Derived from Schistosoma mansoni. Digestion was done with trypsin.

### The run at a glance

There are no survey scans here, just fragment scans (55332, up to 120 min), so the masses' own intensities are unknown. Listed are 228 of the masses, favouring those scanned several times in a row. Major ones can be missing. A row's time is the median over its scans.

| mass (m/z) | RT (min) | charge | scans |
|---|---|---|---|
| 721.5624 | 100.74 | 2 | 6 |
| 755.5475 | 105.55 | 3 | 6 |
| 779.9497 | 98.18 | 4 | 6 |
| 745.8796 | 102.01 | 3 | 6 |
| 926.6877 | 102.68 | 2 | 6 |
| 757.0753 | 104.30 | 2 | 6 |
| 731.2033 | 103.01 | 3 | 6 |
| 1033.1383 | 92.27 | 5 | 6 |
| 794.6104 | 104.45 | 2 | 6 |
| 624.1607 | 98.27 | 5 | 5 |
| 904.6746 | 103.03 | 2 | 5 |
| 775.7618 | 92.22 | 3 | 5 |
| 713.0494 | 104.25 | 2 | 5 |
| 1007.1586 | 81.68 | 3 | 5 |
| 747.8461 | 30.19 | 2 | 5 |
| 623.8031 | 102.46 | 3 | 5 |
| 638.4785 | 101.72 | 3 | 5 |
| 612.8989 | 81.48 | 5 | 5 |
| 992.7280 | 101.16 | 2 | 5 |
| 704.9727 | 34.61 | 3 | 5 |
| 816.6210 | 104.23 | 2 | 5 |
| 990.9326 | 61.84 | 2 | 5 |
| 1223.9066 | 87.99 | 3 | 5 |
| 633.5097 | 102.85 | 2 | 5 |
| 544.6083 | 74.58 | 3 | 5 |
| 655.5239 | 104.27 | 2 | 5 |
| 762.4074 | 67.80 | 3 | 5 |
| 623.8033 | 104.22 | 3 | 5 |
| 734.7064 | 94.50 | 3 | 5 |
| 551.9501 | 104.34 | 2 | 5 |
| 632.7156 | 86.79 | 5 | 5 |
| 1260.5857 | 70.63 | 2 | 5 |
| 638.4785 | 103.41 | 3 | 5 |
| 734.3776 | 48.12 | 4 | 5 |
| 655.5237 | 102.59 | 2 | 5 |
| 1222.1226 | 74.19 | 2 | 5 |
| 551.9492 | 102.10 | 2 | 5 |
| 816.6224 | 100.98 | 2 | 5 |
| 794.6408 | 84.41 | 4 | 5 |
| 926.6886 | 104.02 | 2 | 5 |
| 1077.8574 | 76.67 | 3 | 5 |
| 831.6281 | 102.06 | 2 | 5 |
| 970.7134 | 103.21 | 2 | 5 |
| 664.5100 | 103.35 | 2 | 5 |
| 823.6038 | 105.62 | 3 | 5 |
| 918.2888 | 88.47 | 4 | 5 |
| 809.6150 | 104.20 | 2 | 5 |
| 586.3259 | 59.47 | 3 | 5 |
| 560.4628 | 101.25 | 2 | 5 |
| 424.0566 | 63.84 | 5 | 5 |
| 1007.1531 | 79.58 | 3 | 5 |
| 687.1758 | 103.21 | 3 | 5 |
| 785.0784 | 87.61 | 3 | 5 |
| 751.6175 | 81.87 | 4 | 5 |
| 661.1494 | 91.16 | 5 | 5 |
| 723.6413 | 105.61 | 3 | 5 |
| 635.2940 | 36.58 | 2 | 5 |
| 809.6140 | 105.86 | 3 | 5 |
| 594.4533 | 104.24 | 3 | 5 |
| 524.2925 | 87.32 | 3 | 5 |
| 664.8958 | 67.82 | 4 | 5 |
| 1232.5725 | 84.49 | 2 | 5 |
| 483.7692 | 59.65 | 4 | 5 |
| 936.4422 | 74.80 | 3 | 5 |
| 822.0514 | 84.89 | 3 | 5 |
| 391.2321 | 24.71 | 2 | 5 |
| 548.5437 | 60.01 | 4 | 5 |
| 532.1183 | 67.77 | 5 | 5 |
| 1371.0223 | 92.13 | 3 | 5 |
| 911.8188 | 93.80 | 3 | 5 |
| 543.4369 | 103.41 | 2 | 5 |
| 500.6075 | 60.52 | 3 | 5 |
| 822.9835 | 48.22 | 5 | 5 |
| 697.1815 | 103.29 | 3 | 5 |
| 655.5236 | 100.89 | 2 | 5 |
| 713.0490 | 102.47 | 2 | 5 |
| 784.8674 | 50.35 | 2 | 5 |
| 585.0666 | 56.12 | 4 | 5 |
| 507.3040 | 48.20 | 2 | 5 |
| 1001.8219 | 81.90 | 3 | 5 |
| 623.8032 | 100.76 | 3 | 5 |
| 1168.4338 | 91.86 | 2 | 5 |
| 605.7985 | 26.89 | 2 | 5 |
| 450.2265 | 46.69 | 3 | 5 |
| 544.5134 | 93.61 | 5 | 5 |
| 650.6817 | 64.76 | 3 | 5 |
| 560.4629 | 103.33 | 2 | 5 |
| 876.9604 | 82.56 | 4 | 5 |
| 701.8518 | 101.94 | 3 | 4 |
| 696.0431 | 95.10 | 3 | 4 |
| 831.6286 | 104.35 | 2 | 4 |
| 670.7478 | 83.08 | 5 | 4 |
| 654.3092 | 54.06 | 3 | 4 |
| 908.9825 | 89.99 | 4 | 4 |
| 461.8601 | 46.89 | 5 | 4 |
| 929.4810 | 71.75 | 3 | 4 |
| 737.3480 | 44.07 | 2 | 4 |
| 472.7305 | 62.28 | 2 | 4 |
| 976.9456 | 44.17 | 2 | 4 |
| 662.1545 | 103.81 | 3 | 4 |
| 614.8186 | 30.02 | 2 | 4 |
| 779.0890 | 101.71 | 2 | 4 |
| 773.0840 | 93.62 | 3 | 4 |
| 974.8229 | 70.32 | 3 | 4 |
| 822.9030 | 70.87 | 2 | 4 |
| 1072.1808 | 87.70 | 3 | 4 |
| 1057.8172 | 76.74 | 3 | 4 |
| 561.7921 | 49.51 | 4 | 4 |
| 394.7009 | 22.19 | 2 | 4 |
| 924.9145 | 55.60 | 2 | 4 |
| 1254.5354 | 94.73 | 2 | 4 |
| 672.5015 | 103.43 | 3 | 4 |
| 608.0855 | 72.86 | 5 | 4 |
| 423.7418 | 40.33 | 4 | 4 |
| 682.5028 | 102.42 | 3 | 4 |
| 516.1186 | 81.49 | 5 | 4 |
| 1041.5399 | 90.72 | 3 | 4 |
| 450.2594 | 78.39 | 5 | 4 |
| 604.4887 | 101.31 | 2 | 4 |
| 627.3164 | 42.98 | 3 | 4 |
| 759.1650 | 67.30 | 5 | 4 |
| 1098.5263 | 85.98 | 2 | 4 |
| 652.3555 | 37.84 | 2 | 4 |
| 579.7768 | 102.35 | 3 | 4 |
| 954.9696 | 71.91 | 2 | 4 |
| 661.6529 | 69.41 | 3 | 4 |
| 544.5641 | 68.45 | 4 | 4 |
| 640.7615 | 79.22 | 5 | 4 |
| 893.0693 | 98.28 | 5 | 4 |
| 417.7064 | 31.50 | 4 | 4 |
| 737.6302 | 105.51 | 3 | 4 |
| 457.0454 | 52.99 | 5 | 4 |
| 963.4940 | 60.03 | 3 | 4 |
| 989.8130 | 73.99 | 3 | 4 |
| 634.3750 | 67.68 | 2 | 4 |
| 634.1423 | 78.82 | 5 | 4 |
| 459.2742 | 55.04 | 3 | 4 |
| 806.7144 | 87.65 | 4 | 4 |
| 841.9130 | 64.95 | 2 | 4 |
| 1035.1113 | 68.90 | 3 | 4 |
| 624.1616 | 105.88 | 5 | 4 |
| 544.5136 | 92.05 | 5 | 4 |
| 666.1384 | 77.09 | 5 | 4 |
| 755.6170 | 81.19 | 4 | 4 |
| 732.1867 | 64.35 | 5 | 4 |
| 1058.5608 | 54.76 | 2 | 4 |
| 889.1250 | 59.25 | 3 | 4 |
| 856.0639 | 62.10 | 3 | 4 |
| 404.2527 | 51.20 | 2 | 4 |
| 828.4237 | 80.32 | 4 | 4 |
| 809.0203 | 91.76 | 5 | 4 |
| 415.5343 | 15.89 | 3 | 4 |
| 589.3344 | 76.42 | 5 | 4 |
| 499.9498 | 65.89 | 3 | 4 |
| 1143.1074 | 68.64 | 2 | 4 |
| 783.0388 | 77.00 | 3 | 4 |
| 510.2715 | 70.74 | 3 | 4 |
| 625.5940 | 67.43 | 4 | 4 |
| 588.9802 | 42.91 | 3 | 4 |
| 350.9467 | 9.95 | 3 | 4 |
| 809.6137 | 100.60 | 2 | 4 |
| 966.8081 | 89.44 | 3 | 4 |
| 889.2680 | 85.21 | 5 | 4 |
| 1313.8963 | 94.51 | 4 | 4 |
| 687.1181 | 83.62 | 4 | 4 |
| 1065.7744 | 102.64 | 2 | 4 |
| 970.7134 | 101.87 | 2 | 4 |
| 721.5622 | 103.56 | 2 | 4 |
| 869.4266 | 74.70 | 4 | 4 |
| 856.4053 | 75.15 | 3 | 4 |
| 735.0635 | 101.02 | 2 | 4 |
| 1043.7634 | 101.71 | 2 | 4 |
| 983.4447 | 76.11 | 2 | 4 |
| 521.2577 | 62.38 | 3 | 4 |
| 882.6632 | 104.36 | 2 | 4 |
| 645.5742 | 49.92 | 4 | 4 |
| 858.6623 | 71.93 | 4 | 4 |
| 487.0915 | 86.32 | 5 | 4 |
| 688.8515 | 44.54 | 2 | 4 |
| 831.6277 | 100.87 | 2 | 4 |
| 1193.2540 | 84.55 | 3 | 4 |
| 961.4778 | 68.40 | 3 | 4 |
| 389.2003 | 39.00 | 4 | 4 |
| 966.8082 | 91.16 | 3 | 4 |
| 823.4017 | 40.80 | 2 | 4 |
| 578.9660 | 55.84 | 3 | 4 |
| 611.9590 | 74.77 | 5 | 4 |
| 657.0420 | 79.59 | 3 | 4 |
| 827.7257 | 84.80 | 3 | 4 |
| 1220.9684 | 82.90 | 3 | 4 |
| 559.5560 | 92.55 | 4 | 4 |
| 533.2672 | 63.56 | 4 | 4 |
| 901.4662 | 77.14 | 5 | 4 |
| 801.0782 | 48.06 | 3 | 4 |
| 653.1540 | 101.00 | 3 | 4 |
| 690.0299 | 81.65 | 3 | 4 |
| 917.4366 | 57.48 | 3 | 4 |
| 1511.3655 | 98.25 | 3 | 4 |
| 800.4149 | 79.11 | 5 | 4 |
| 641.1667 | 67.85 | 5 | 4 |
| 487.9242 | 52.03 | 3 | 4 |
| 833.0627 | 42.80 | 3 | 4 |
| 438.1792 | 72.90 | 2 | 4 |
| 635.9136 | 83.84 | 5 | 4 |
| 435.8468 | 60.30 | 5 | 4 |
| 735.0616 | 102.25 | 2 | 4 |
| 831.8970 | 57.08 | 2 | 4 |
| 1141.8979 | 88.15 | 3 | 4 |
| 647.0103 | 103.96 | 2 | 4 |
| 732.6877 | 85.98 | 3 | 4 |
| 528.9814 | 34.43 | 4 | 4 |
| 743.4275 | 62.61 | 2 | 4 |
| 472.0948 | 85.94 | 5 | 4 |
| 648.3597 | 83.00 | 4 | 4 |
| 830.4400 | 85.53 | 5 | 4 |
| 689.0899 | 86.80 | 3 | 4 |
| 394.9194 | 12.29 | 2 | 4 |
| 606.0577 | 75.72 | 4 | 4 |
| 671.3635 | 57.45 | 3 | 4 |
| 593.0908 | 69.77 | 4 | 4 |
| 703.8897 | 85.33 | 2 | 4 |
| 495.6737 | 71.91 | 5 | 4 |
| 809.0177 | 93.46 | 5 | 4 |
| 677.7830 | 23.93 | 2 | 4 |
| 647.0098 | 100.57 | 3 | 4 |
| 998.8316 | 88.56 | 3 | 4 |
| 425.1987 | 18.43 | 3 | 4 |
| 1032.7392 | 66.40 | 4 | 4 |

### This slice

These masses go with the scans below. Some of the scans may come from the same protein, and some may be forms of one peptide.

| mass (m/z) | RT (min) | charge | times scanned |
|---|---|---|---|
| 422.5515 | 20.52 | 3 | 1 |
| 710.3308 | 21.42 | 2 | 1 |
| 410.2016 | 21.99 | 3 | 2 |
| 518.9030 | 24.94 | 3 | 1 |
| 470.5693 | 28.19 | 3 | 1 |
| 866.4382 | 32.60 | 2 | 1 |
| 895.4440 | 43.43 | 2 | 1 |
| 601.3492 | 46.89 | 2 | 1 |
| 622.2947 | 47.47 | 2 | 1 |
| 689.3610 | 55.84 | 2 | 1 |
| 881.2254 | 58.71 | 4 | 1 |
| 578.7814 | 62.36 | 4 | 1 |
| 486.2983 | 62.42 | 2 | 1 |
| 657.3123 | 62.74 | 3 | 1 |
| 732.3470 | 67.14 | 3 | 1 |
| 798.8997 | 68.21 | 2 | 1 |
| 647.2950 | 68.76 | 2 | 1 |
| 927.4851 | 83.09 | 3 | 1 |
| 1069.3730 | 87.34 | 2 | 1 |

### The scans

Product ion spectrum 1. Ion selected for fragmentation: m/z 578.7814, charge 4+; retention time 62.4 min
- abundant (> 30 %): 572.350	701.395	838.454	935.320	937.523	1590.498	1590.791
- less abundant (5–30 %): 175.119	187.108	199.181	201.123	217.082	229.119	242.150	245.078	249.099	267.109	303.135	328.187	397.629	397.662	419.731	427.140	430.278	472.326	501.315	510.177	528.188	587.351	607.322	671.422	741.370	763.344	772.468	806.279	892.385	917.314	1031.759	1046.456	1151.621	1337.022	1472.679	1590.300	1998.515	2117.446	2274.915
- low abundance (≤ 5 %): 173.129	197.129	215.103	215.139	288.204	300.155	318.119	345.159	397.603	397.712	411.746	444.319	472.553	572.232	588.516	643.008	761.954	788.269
Possible identities: {"EHC(cam)TYDEIIDVVHNDALLR": "99%"}
Source protein: 2'-phosphotransferase (A0A5K4ECQ7)
Ions assigned:
838.45,y7
701.40,y6
937.52,y8
935.32,b7
472.33,y4
175.12,y1
267.11,b2
229.12,internal-ID
249.10,b2-H2O
245.08,internal-DE
587.35,y5
419.73,y7(2+)
427.14,b3
187.11,internal-DV-CO
1151.62,y10
528.19,b4
201.12,internal-ID-CO
510.18,b4-H2O
806.28,b6
328.19,internal-IDV
217.08,internal-DE-CO
917.31,b7-H2O
300.16,internal-DAL
788.27,b6-H2O
215.10,internal-DV
288.20,y2

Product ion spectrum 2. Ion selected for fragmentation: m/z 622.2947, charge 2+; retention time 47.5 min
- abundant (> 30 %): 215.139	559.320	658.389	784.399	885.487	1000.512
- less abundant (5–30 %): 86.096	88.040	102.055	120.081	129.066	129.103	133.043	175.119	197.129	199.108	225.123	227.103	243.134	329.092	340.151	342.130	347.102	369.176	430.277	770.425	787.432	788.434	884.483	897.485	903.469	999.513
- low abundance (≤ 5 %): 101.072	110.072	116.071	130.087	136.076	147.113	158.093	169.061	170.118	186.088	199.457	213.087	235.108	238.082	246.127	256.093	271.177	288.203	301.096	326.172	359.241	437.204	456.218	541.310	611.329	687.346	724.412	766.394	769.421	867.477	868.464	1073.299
Possible identities: {"EGC(cam)LPTTYFR": "90%"}
Source protein: 2'-phosphotransferase (A0A5K4ECQ7)
Ions assigned:
784.40,y6
86.10,imm L/I
175.12,y1
329.09,b3-H2O
102.06,a1
897.49,y7
120.08,imm F
133.04,imm C(cam)
347.10,b3
687.35,y5
169.06,b2-H2O
136.08,imm Y
158.09,y1-NH3
766.39,y6-H2O

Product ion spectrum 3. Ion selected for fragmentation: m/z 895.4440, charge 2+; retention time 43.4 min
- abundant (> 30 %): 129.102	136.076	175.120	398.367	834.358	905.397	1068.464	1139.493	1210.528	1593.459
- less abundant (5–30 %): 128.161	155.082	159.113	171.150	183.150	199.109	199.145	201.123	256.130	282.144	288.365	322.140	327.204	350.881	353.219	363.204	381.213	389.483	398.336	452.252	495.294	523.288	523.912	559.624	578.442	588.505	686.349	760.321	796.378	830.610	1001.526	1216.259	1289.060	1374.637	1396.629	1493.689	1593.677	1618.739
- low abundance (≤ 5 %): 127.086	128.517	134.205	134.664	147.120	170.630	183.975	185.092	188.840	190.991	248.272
Possible identities: {"VVPPSVAAYAPSGSSEDR via the M+1 peak": "99%"}
Source protein: peptidylprolyl isomerase (A0A3Q0KHB7)
Ions assigned:
834.36,y8
1068.46,y10
905.40,y9
136.08,imm Y
1210.53,y12
175.12,y1
1139.49,y11
523.29,internal-PPSVAA
381.21,internal-VPPS
1493.69,y15
452.25,internal-PPSVA
1396.63,y14
171.15,a2
282.14,internal-PPS
199.15,b2
256.13,internal-APS
185.09,internal-PS

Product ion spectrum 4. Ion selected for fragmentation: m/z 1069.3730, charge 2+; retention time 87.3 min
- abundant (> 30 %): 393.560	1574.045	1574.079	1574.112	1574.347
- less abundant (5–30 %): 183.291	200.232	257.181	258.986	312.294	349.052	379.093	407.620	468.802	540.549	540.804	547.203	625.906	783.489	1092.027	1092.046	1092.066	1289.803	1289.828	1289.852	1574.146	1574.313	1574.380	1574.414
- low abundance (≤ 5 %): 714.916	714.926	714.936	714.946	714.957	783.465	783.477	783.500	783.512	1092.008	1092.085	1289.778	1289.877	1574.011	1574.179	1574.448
Possible identities: no peptide assigned

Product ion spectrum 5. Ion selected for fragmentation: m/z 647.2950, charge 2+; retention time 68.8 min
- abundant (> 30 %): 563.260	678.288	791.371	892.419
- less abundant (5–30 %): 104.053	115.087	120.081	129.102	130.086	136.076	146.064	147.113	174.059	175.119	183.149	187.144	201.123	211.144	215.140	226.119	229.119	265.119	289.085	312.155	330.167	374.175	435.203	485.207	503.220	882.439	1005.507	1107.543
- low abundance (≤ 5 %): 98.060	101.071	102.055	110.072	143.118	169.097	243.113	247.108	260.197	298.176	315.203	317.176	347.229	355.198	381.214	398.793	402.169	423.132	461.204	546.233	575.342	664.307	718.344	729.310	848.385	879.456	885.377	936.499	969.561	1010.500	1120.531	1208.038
Possible identities: {"(ac)-MDITLDQMER": "99%"}
Source protein: Dolichyl-diphosphooligosaccharide-protein glycosyltransferase subunit TMEM258 (A0A5K4F596)
Ions assigned:
892.42,y7
678.29,y5
791.37,y6
563.26,y4
201.12,internal-DI-CO
174.06,b1
289.09,b2
175.12,y1
146.06,a1
312.16,internal-DIT-H2O
485.21,b4-H2O
104.05,imm M
187.14,internal-IT-CO
229.12,internal-DI
503.22,b4
374.18,a3
435.20,y3
1005.51,y8
330.17,internal-DIT
215.14,internal-IT
102.06,imm E
546.23,y4-NH3
101.07,imm Q
402.17,b3
1120.53,y9

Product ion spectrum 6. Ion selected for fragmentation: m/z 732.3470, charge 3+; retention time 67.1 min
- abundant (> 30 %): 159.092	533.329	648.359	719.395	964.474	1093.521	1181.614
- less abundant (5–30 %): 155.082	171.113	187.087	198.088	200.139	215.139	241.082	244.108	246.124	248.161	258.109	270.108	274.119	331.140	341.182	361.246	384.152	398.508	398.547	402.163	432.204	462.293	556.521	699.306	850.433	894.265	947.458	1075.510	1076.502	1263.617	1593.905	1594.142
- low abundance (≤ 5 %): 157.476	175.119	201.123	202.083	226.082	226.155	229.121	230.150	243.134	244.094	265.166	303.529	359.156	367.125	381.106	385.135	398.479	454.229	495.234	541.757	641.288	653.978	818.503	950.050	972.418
Possible identities: {"GSQEGSISWGLENMADATLTK": "99%"}
Source protein: Ubiquitin conjugating enzyme variant (Q2MK72)
Ions assigned:
719.40,y7
964.47,y9
1093.52,y10
648.36,y6
533.33,y5
159.09,imm W
850.43,y8
248.16,y2
1263.62,y12
462.29,y4
361.25,y3
402.16,b4
1076.50,y10-NH3
1075.51,y10-H2O
947.46,y9-NH3
258.11,internal-QE
171.11,internal-GL
384.15,b4-H2O
215.14,internal-TL
331.14,internal-SWG
244.11,internal-WG
246.12,internal-SW-CO
274.12,internal-SW
972.42,b10-NH3
641.29,b7-H2O
244.09,internal-EN
226.08,internal-EN-H2O
385.14,b4-NH3
230.15,y2-H2O
243.13,internal-LE
359.16,internal-ADAT
201.12,internal-SI

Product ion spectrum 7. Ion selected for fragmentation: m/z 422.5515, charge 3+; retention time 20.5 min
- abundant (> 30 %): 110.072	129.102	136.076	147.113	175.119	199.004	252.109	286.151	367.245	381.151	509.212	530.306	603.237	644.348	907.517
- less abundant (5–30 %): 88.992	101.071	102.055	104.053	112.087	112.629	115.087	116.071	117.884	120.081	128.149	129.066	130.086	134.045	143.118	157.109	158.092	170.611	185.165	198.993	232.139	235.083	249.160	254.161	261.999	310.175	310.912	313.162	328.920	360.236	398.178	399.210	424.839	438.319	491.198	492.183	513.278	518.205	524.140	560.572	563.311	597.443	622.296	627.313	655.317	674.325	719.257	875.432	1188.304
Possible identities: {"NHEQINNLQR": "99%"}
Source protein: peptidylprolyl isomerase (A0A3Q0KHB7)
Ions assigned:
110.07,imm H
509.21,b4
252.11,b2
175.12,y1
381.15,b3
530.31,y4
286.15,y2-NH3
644.35,y5
102.06,imm E
235.08,b2-NH3
158.09,y1-NH3
622.30,b5
492.18,b4-NH3
513.28,y4-NH3
112.09,imm R-NH3
491.20,b4-H2O
101.07,imm Q
157.11,y1-H2O

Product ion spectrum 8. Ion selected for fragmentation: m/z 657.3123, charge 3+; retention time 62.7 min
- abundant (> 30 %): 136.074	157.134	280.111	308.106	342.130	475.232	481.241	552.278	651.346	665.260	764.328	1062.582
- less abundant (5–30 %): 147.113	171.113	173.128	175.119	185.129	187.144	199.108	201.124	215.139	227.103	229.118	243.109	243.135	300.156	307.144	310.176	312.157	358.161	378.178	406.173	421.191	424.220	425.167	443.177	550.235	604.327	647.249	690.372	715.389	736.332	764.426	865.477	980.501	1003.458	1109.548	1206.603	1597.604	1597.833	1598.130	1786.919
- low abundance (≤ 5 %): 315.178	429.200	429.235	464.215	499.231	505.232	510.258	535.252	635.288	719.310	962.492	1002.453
Possible identities: {"C(cam)FLEDVPEDTLVAGNYK": "99%"}
Source protein: Putative transmembrane transport protein (G4V9Y3)
Ions assigned:
651.35,y6
552.28,y5
342.13,internal-PED
280.11,a2
481.24,y4
764.33,b6
665.26,b5
308.11,b2
136.07,imm Y
421.19,b3
764.43,y7
227.10,internal-PE
980.50,y9
310.18,y2
199.11,internal-PE-CO
550.24,b4
358.16,internal-LED
443.18,internal-PEDT
147.11,y1
1109.55,y10
243.11,internal-AGN
736.33,a6
215.14,internal-TL
647.25,b5-H2O
243.14,internal-LE
865.48,y8
171.11,internal-VA
424.22,y3
187.14,internal-TL-CO
406.17,internal-AGNY
312.16,internal-DVP
1206.60,y11
535.25,y5-NH3
505.23,internal-FLED
464.22,y4-NH3
962.49,y9-H2O
429.24,internal-DTLV
Likely co-fragmented peptide: ALDLEPNRPFTLVLC(cam)GR (3+), giving y1 175.12, b2 185.13, b3 300.16, y5 604.33, y9 1062.58, y15 1786.92

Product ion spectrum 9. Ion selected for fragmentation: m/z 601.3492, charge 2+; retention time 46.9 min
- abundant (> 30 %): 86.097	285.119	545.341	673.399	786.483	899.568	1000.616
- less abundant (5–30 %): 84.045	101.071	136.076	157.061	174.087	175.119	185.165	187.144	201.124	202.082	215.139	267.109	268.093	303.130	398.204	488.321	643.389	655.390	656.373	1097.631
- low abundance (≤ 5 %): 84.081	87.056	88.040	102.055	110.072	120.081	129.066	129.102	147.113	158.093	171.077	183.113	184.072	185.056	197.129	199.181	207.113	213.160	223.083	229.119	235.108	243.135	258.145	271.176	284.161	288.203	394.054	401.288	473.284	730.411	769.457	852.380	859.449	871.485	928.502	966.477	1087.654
Possible identities: {"NSTLLQGSIIR": "99%"}
Source protein: mannose-1-phosphate guanylyltransferase (A0A3Q0KDS2)
Ions assigned:
786.48,y7
673.40,y6
899.57,y8
545.34,y5
86.10,imm L/I
1000.62,y9
285.12,b3-H2O
202.08,b2
175.12,y1
656.37,y6-NH3
398.20,b4-H2O
174.09,a2
201.12,internal-SI
215.14,internal-TL
303.13,b3
187.14,internal-TL-CO
84.05,imm Q-NH3
101.07,imm Q
488.32,y4
655.39,y6-H2O
769.46,y7-NH3
288.20,y2
87.06,a1
401.29,y3
158.09,y1-NH3
258.15,internal-GSI
183.11,internal-SI-H2O
197.13,internal-TL-H2O
271.18,y2-NH3
184.07,b2-H2O
185.06,b2-NH3
1087.65,y10

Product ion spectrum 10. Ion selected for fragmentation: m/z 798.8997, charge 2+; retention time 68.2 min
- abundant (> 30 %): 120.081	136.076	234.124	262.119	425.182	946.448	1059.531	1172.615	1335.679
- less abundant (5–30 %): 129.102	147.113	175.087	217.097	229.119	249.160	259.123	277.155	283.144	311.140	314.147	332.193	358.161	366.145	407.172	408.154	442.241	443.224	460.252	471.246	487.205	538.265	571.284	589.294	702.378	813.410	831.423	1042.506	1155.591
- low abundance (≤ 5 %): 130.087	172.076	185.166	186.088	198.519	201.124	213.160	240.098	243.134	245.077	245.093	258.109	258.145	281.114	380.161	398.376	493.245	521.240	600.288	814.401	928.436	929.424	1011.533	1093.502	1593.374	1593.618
Possible identities: {"NFYLLDELEQGQK": "99%"}
Source protein: Ubiquitin conjugating enzyme variant (Q2MK72)
Ions assigned:
425.18,b3
234.12,a2
1059.53,y9
946.45,y8
136.08,imm Y
120.08,imm F
1172.62,y10
262.12,b2
1335.68,y11
460.25,y4
831.42,y7
589.29,y5
332.19,y3
702.38,y6
249.16,internal-YL-CO
443.22,y4-NH3
129.10,y1-H2O
407.17,b3-H2O
408.15,b3-NH3
358.16,internal-LDE
277.16,internal-YL
1042.51,y9-NH3
147.11,y1
813.41,y7-H2O
229.12,internal-LD
571.28,y5-H2O
538.27,b4
283.14,internal-FY-CO
314.15,internal-QGQ
442.24,y4-H2O
1155.59,y10-NH3
471.25,internal-LLDE
487.21,internal-DELE
311.14,internal-FY
929.42,y8-NH3
201.12,internal-LD-CO
130.09,y1-NH3
258.15,y2-NH3
245.08,internal-DE
245.09,b2-NH3
240.10,internal-EQ-H2O
243.13,internal-EL
186.09,internal-QG
814.40,y7-NH3
258.11,internal-EQ
928.44,y8-H2O
521.24,b4-NH3

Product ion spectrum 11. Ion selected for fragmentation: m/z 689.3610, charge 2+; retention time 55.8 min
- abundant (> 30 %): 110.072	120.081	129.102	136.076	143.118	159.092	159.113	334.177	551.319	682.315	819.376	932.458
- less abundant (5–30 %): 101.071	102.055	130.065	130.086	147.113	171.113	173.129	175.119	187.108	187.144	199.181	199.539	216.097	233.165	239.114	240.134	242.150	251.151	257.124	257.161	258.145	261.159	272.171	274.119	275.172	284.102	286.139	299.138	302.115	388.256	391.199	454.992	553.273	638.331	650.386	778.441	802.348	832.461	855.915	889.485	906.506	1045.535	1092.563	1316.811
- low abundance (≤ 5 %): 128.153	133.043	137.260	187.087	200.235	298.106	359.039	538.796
Possible identities: {"GIDWQQVYLQK": "99%"}
Source protein: Protein-serine/threonine kinase (A0A3Q0KV99)
Ions assigned:
143.12,a2
159.09,imm W
129.10,y1-H2O
551.32,y4
136.08,imm Y
101.07,imm Q
147.11,y1
171.11,b2
258.15,a3
130.09,y1-NH3
388.26,y3
889.49,y7-NH3
275.17,y2
778.44,y6
286.14,b3
906.51,y7
650.39,y5
257.16,y2-H2O
391.20,internal-QVY

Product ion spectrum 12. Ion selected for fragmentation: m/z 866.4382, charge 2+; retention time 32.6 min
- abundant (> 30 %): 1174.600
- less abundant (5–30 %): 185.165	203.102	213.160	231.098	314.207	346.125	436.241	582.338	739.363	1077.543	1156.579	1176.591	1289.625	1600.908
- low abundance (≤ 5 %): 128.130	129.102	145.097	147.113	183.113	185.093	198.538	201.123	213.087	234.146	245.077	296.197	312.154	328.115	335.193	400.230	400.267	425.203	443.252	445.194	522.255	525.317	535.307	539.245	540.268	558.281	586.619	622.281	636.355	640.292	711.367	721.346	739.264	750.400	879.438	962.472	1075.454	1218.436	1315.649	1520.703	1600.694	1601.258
Possible identities: {"IVTEDPPTENTVTTSK": "99%"}
Source protein: peptidylprolyl isomerase (A0A3Q0KHB7)
Ions assigned:
1174.60,y11
1077.54,y10
346.13,internal-TED
185.17,a2
213.16,b2
1156.58,y11-H2O
231.10,internal-TE
436.24,y4
314.21,b3
203.10,internal-TT
1289.63,y12
750.40,y7
234.15,y2
335.19,y3
129.10,y1-H2O
201.12,internal-VT
296.20,b3-H2O
213.09,internal-DP
558.28,b5
636.36,y6
185.09,internal-DP-CO
640.29,internal-PPTENT
445.19,internal-VTED
183.11,internal-VT-H2O
879.44,y8
328.12,internal-TED-H2O
962.47,y9-H2O
540.27,b5-H2O
535.31,y5
147.11,y1
425.20,internal-PPTE
245.08,internal-ED
539.25,internal-PPTEN
443.25,b4

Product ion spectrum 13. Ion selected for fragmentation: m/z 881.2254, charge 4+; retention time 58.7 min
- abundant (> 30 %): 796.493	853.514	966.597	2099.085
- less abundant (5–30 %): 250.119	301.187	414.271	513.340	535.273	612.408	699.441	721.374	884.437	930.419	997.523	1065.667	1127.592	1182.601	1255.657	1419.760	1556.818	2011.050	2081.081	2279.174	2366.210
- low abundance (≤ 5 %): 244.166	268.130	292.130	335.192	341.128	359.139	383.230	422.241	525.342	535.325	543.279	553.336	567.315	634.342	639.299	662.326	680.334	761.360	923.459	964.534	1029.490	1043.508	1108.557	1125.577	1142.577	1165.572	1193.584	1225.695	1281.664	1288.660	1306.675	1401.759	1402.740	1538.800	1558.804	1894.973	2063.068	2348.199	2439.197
Possible identities: {"ELATGSNIHGNVLIHPTASVSPTC(cam)VLGPSVVIGPK": "99%"}
Source protein: mannose-1-phosphate guanylyltransferase (A0A3Q0KDS2)
Ions assigned:
853.51,y9
796.49,y8
966.60,y10
2099.09,b21
2081.08,b21-H2O
997.52,b20-H2O(2+)
1556.82,b15
1419.76,b14
414.27,y4
301.19,y3
513.34,y5
1065.67,y11
2279.17,b23-H2O
699.44,y7
612.41,y6
1306.68,b13
923.46,b9
1193.58,b12
1401.76,b14-H2O
1402.74,b14-NH3
1894.97,b19-H2O
383.23,internal-PSVV
1538.80,b15-H2O
244.17,y2
341.13,internal-PTC(cam)-H2O
1288.66,b13-H2O
359.14,internal-PTC(cam)
543.28,internal-PTASVS
2439.20,b24-H2O
1225.70,y12
553.34,internal-PSVVIG

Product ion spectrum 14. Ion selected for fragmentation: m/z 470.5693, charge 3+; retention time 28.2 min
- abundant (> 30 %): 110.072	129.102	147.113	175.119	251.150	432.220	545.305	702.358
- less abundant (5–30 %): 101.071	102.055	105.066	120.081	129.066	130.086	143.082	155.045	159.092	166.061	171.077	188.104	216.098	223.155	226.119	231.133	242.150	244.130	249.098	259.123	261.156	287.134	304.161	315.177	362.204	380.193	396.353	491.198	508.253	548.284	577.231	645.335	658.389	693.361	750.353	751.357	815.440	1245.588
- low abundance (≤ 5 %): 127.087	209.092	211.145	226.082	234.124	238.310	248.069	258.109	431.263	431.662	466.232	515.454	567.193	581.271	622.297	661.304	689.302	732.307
Possible identities: {"NTNQHLGPWTNK": "99%"}
Source protein: peptidylprolyl isomerase (A0A3Q0KHB7)
Ions assigned:
110.07,imm H
129.10,y1-H2O
702.36,y6
147.11,y1
362.20,y3
645.34,y5
101.07,imm Q
130.09,y1-NH3
261.16,y2
815.44,y7
548.28,y4
216.10,b2
159.09,imm W
1245.59,b11-H2O
188.10,a2
244.13,y2-NH3
Likely co-fragmented peptide: IHEQNQLLQER (3+), giving y1 175.12, b2 251.15, y2 304.16, b3 380.19, y3 432.22, b4 508.25, y4 545.31, b5 622.30, y5 658.39, b6 750.35

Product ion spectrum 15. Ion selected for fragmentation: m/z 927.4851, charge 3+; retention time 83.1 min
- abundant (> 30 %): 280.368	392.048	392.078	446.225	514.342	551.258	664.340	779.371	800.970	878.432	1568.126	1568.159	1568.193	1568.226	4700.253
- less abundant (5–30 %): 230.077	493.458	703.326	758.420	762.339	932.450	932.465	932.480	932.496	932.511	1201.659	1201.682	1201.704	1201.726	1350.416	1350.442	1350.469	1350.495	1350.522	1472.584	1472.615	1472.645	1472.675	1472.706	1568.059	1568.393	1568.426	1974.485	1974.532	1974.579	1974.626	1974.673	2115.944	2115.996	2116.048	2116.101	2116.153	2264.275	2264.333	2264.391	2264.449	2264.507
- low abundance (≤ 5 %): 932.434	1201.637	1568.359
Possible identities: no confident match

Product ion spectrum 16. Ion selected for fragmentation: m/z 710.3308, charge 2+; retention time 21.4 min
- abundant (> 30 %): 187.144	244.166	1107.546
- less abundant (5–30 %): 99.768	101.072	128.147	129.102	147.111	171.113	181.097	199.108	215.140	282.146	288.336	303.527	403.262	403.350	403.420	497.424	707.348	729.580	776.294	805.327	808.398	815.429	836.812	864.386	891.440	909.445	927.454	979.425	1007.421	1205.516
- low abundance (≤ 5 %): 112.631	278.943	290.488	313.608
Possible identities: {"TLPTTTHEQS(ph)PK": "85%"}
Source protein: peptidylprolyl isomerase (A0A3Q0KHB7)
Ions assigned:
187.14,a2
1107.55,y10-H3PO4
244.17,y2
1205.52,y10
129.10,y1-H2O
909.45,y8-H3PO4
808.40,y7-H3PO4
707.35,y6-H3PO4
101.07,imm Q
199.11,internal-PT
215.14,b2
805.33,y6
171.11,internal-PT-CO
1007.42,y8
181.10,internal-PT-H2O
147.11,y1

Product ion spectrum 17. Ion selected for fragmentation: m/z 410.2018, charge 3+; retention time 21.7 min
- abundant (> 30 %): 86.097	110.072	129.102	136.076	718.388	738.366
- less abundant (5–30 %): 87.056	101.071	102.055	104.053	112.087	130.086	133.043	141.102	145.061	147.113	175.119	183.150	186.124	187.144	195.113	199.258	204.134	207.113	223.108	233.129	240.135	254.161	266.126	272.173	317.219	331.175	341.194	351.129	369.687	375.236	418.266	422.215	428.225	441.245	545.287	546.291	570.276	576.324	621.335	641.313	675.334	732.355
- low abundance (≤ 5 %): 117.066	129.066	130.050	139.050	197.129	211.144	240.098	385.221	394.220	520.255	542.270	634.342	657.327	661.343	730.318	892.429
Possible identities: {"(pyro)-QKHYFNSHGK": "75%"}
Source protein: Uncharacterized protein (A0A3Q0KL84), if the peptide is right
Ions assigned:
129.10,y1-H2O
110.07,imm H
136.08,imm Y
204.13,y2
147.11,y1
130.09,y1-NH3
87.06,imm N
223.11,b2-NH3
101.07,imm Q
428.23,y4
341.19,y3
186.12,y2-H2O
240.14,b2
542.27,y5

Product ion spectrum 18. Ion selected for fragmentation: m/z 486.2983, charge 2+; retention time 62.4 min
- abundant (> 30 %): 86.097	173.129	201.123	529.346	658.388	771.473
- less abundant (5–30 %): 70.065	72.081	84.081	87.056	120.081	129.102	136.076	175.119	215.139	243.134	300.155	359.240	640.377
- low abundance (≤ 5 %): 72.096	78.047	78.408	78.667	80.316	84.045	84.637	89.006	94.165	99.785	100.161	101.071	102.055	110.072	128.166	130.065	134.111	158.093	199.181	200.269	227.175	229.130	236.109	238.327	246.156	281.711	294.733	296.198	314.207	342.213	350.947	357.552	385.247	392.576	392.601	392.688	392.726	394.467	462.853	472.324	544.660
Possible identities: {"SLLEGLLAR": "99%"}
Source protein: Protein-serine/threonine kinase (A0A3Q0KV99)
Ions assigned:
86.10,imm L/I
173.13,a2
771.47,y7
658.39,y6
529.35,y5
201.12,b2
175.12,y1
215.14,internal-LE-CO
640.38,y6-H2O
243.13,internal-LE
300.16,internal-LEG
359.24,y3
246.16,y2
314.21,b3
102.06,imm E
472.32,y4
199.18,internal-LL-CO
229.13,y2-NH3
296.20,b3-H2O
84.05,imm E-H2O
227.18,internal-LL
342.21,y3-NH3
158.09,y1-NH3

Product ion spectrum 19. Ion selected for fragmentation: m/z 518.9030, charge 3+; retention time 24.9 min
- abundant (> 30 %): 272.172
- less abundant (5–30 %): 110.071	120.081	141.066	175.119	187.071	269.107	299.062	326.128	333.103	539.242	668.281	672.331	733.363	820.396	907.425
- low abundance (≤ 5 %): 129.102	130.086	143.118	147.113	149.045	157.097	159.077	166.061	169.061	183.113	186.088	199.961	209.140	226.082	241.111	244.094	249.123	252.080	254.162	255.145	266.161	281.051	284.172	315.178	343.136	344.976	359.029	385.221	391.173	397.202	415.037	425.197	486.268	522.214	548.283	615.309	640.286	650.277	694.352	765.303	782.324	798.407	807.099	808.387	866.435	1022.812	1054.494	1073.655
Possible identities: {"MHGVNENTGEVDPR": "99%"}
Source protein: Ubiquitin conjugating enzyme variant (Q2MK72)
Ions assigned:
272.17,y2
269.11,b2
175.12,y1
672.33,y6
110.07,imm H
668.28,b6
187.07,internal-GE
141.07,internal-TG-H2O
326.13,b3
539.24,b5
425.20,b4
255.15,y2-NH3
159.08,internal-TG
782.32,b7
129.10,internal-GV-CO
486.27,y4
615.31,y5
169.06,internal-GE-H2O
765.30,b7-NH3
397.20,a4
650.28,b6-H2O
254.16,y2-H2O
244.09,internal-NE
226.08,internal-NE-H2O
640.29,a6
241.11,a2
157.10,internal-GV
522.21,b5-NH3

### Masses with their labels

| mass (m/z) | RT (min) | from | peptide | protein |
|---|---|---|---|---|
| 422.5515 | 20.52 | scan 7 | NHEQINNLQR | peptidylprolyl isomerase (A0A3Q0KHB7) |
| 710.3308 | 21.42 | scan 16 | TLPTTTHEQS(ph)PK | peptidylprolyl isomerase (A0A3Q0KHB7) |
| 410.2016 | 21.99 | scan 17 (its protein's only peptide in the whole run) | (pyro)-QKHYFNSHGK (uncertain) | Uncharacterized protein (A0A3Q0KL84), if the peptide is right (rests on one peptide) |
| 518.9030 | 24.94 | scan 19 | MHGVNENTGEVDPR | Ubiquitin conjugating enzyme variant (Q2MK72) |
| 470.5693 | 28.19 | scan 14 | NTNQHLGPWTNK | peptidylprolyl isomerase (A0A3Q0KHB7) |
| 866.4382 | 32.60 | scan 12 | IVTEDPPTENTVTTSK | peptidylprolyl isomerase (A0A3Q0KHB7) |
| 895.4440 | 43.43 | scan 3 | VVPPSVAAYAPSGSSEDR via the M+1 peak | peptidylprolyl isomerase (A0A3Q0KHB7) |
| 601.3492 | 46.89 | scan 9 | NSTLLQGSIIR | mannose-1-phosphate guanylyltransferase (A0A3Q0KDS2) |
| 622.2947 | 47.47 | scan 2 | EGC(cam)LPTTYFR | 2'-phosphotransferase (A0A5K4ECQ7) |
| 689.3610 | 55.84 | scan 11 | GIDWQQVYLQK | Protein-serine/threonine kinase (A0A3Q0KV99) |
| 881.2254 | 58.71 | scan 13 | ELATGSNIHGNVLIHPTASVSPTC(cam)VLGPSVVIGPK | mannose-1-phosphate guanylyltransferase (A0A3Q0KDS2) |
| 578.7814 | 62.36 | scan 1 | EHC(cam)TYDEIIDVVHNDALLR | 2'-phosphotransferase (A0A5K4ECQ7) |
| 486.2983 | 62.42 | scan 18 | SLLEGLLAR | Protein-serine/threonine kinase (A0A3Q0KV99) |
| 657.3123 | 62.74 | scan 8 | C(cam)FLEDVPEDTLVAGNYK | Putative transmembrane transport protein (G4V9Y3) |
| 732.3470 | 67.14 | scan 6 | GSQEGSISWGLENMADATLTK | Ubiquitin conjugating enzyme variant (Q2MK72) |
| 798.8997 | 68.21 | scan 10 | NFYLLDELEQGQK | Ubiquitin conjugating enzyme variant (Q2MK72) |
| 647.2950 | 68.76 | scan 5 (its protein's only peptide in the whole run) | (ac)-MDITLDQMER | Dolichyl-diphosphooligosaccharide-protein glycosyltransferase subunit TMEM258 (A0A5K4F596) (rests on one peptide) |
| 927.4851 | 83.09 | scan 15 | unknown | - |
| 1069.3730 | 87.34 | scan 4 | unknown | - |

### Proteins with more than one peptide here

- Scans 1 and 2: 2 peptides of 2'-phosphotransferase (A0A5K4ECQ7). These scans cover residues 107-125 and 322-331 of its 346 residues.
- Scans 3, 7, 12, 14 and 16: 5 peptides of peptidylprolyl isomerase (A0A3Q0KHB7). These scans cover residues 333-342, 512-523, 784-801, 918-933 and 944-955 of its 1215 residues.
- Scans 6, 10 and 19: 3 peptides of Ubiquitin conjugating enzyme variant (Q2MK72). These scans cover residues 18-51 and 94-107 of its 149 residues.
- Scans 9 and 13: 2 peptides of mannose-1-phosphate guanylyltransferase (A0A3Q0KDS2). These scans cover residues 247-281 and 292-302 of its 364 residues.
- Scans 11 and 18: 2 peptides of Protein-serine/threonine kinase (A0A3Q0KV99). These scans cover residues 428-436 and 460-470 of its 839 residues.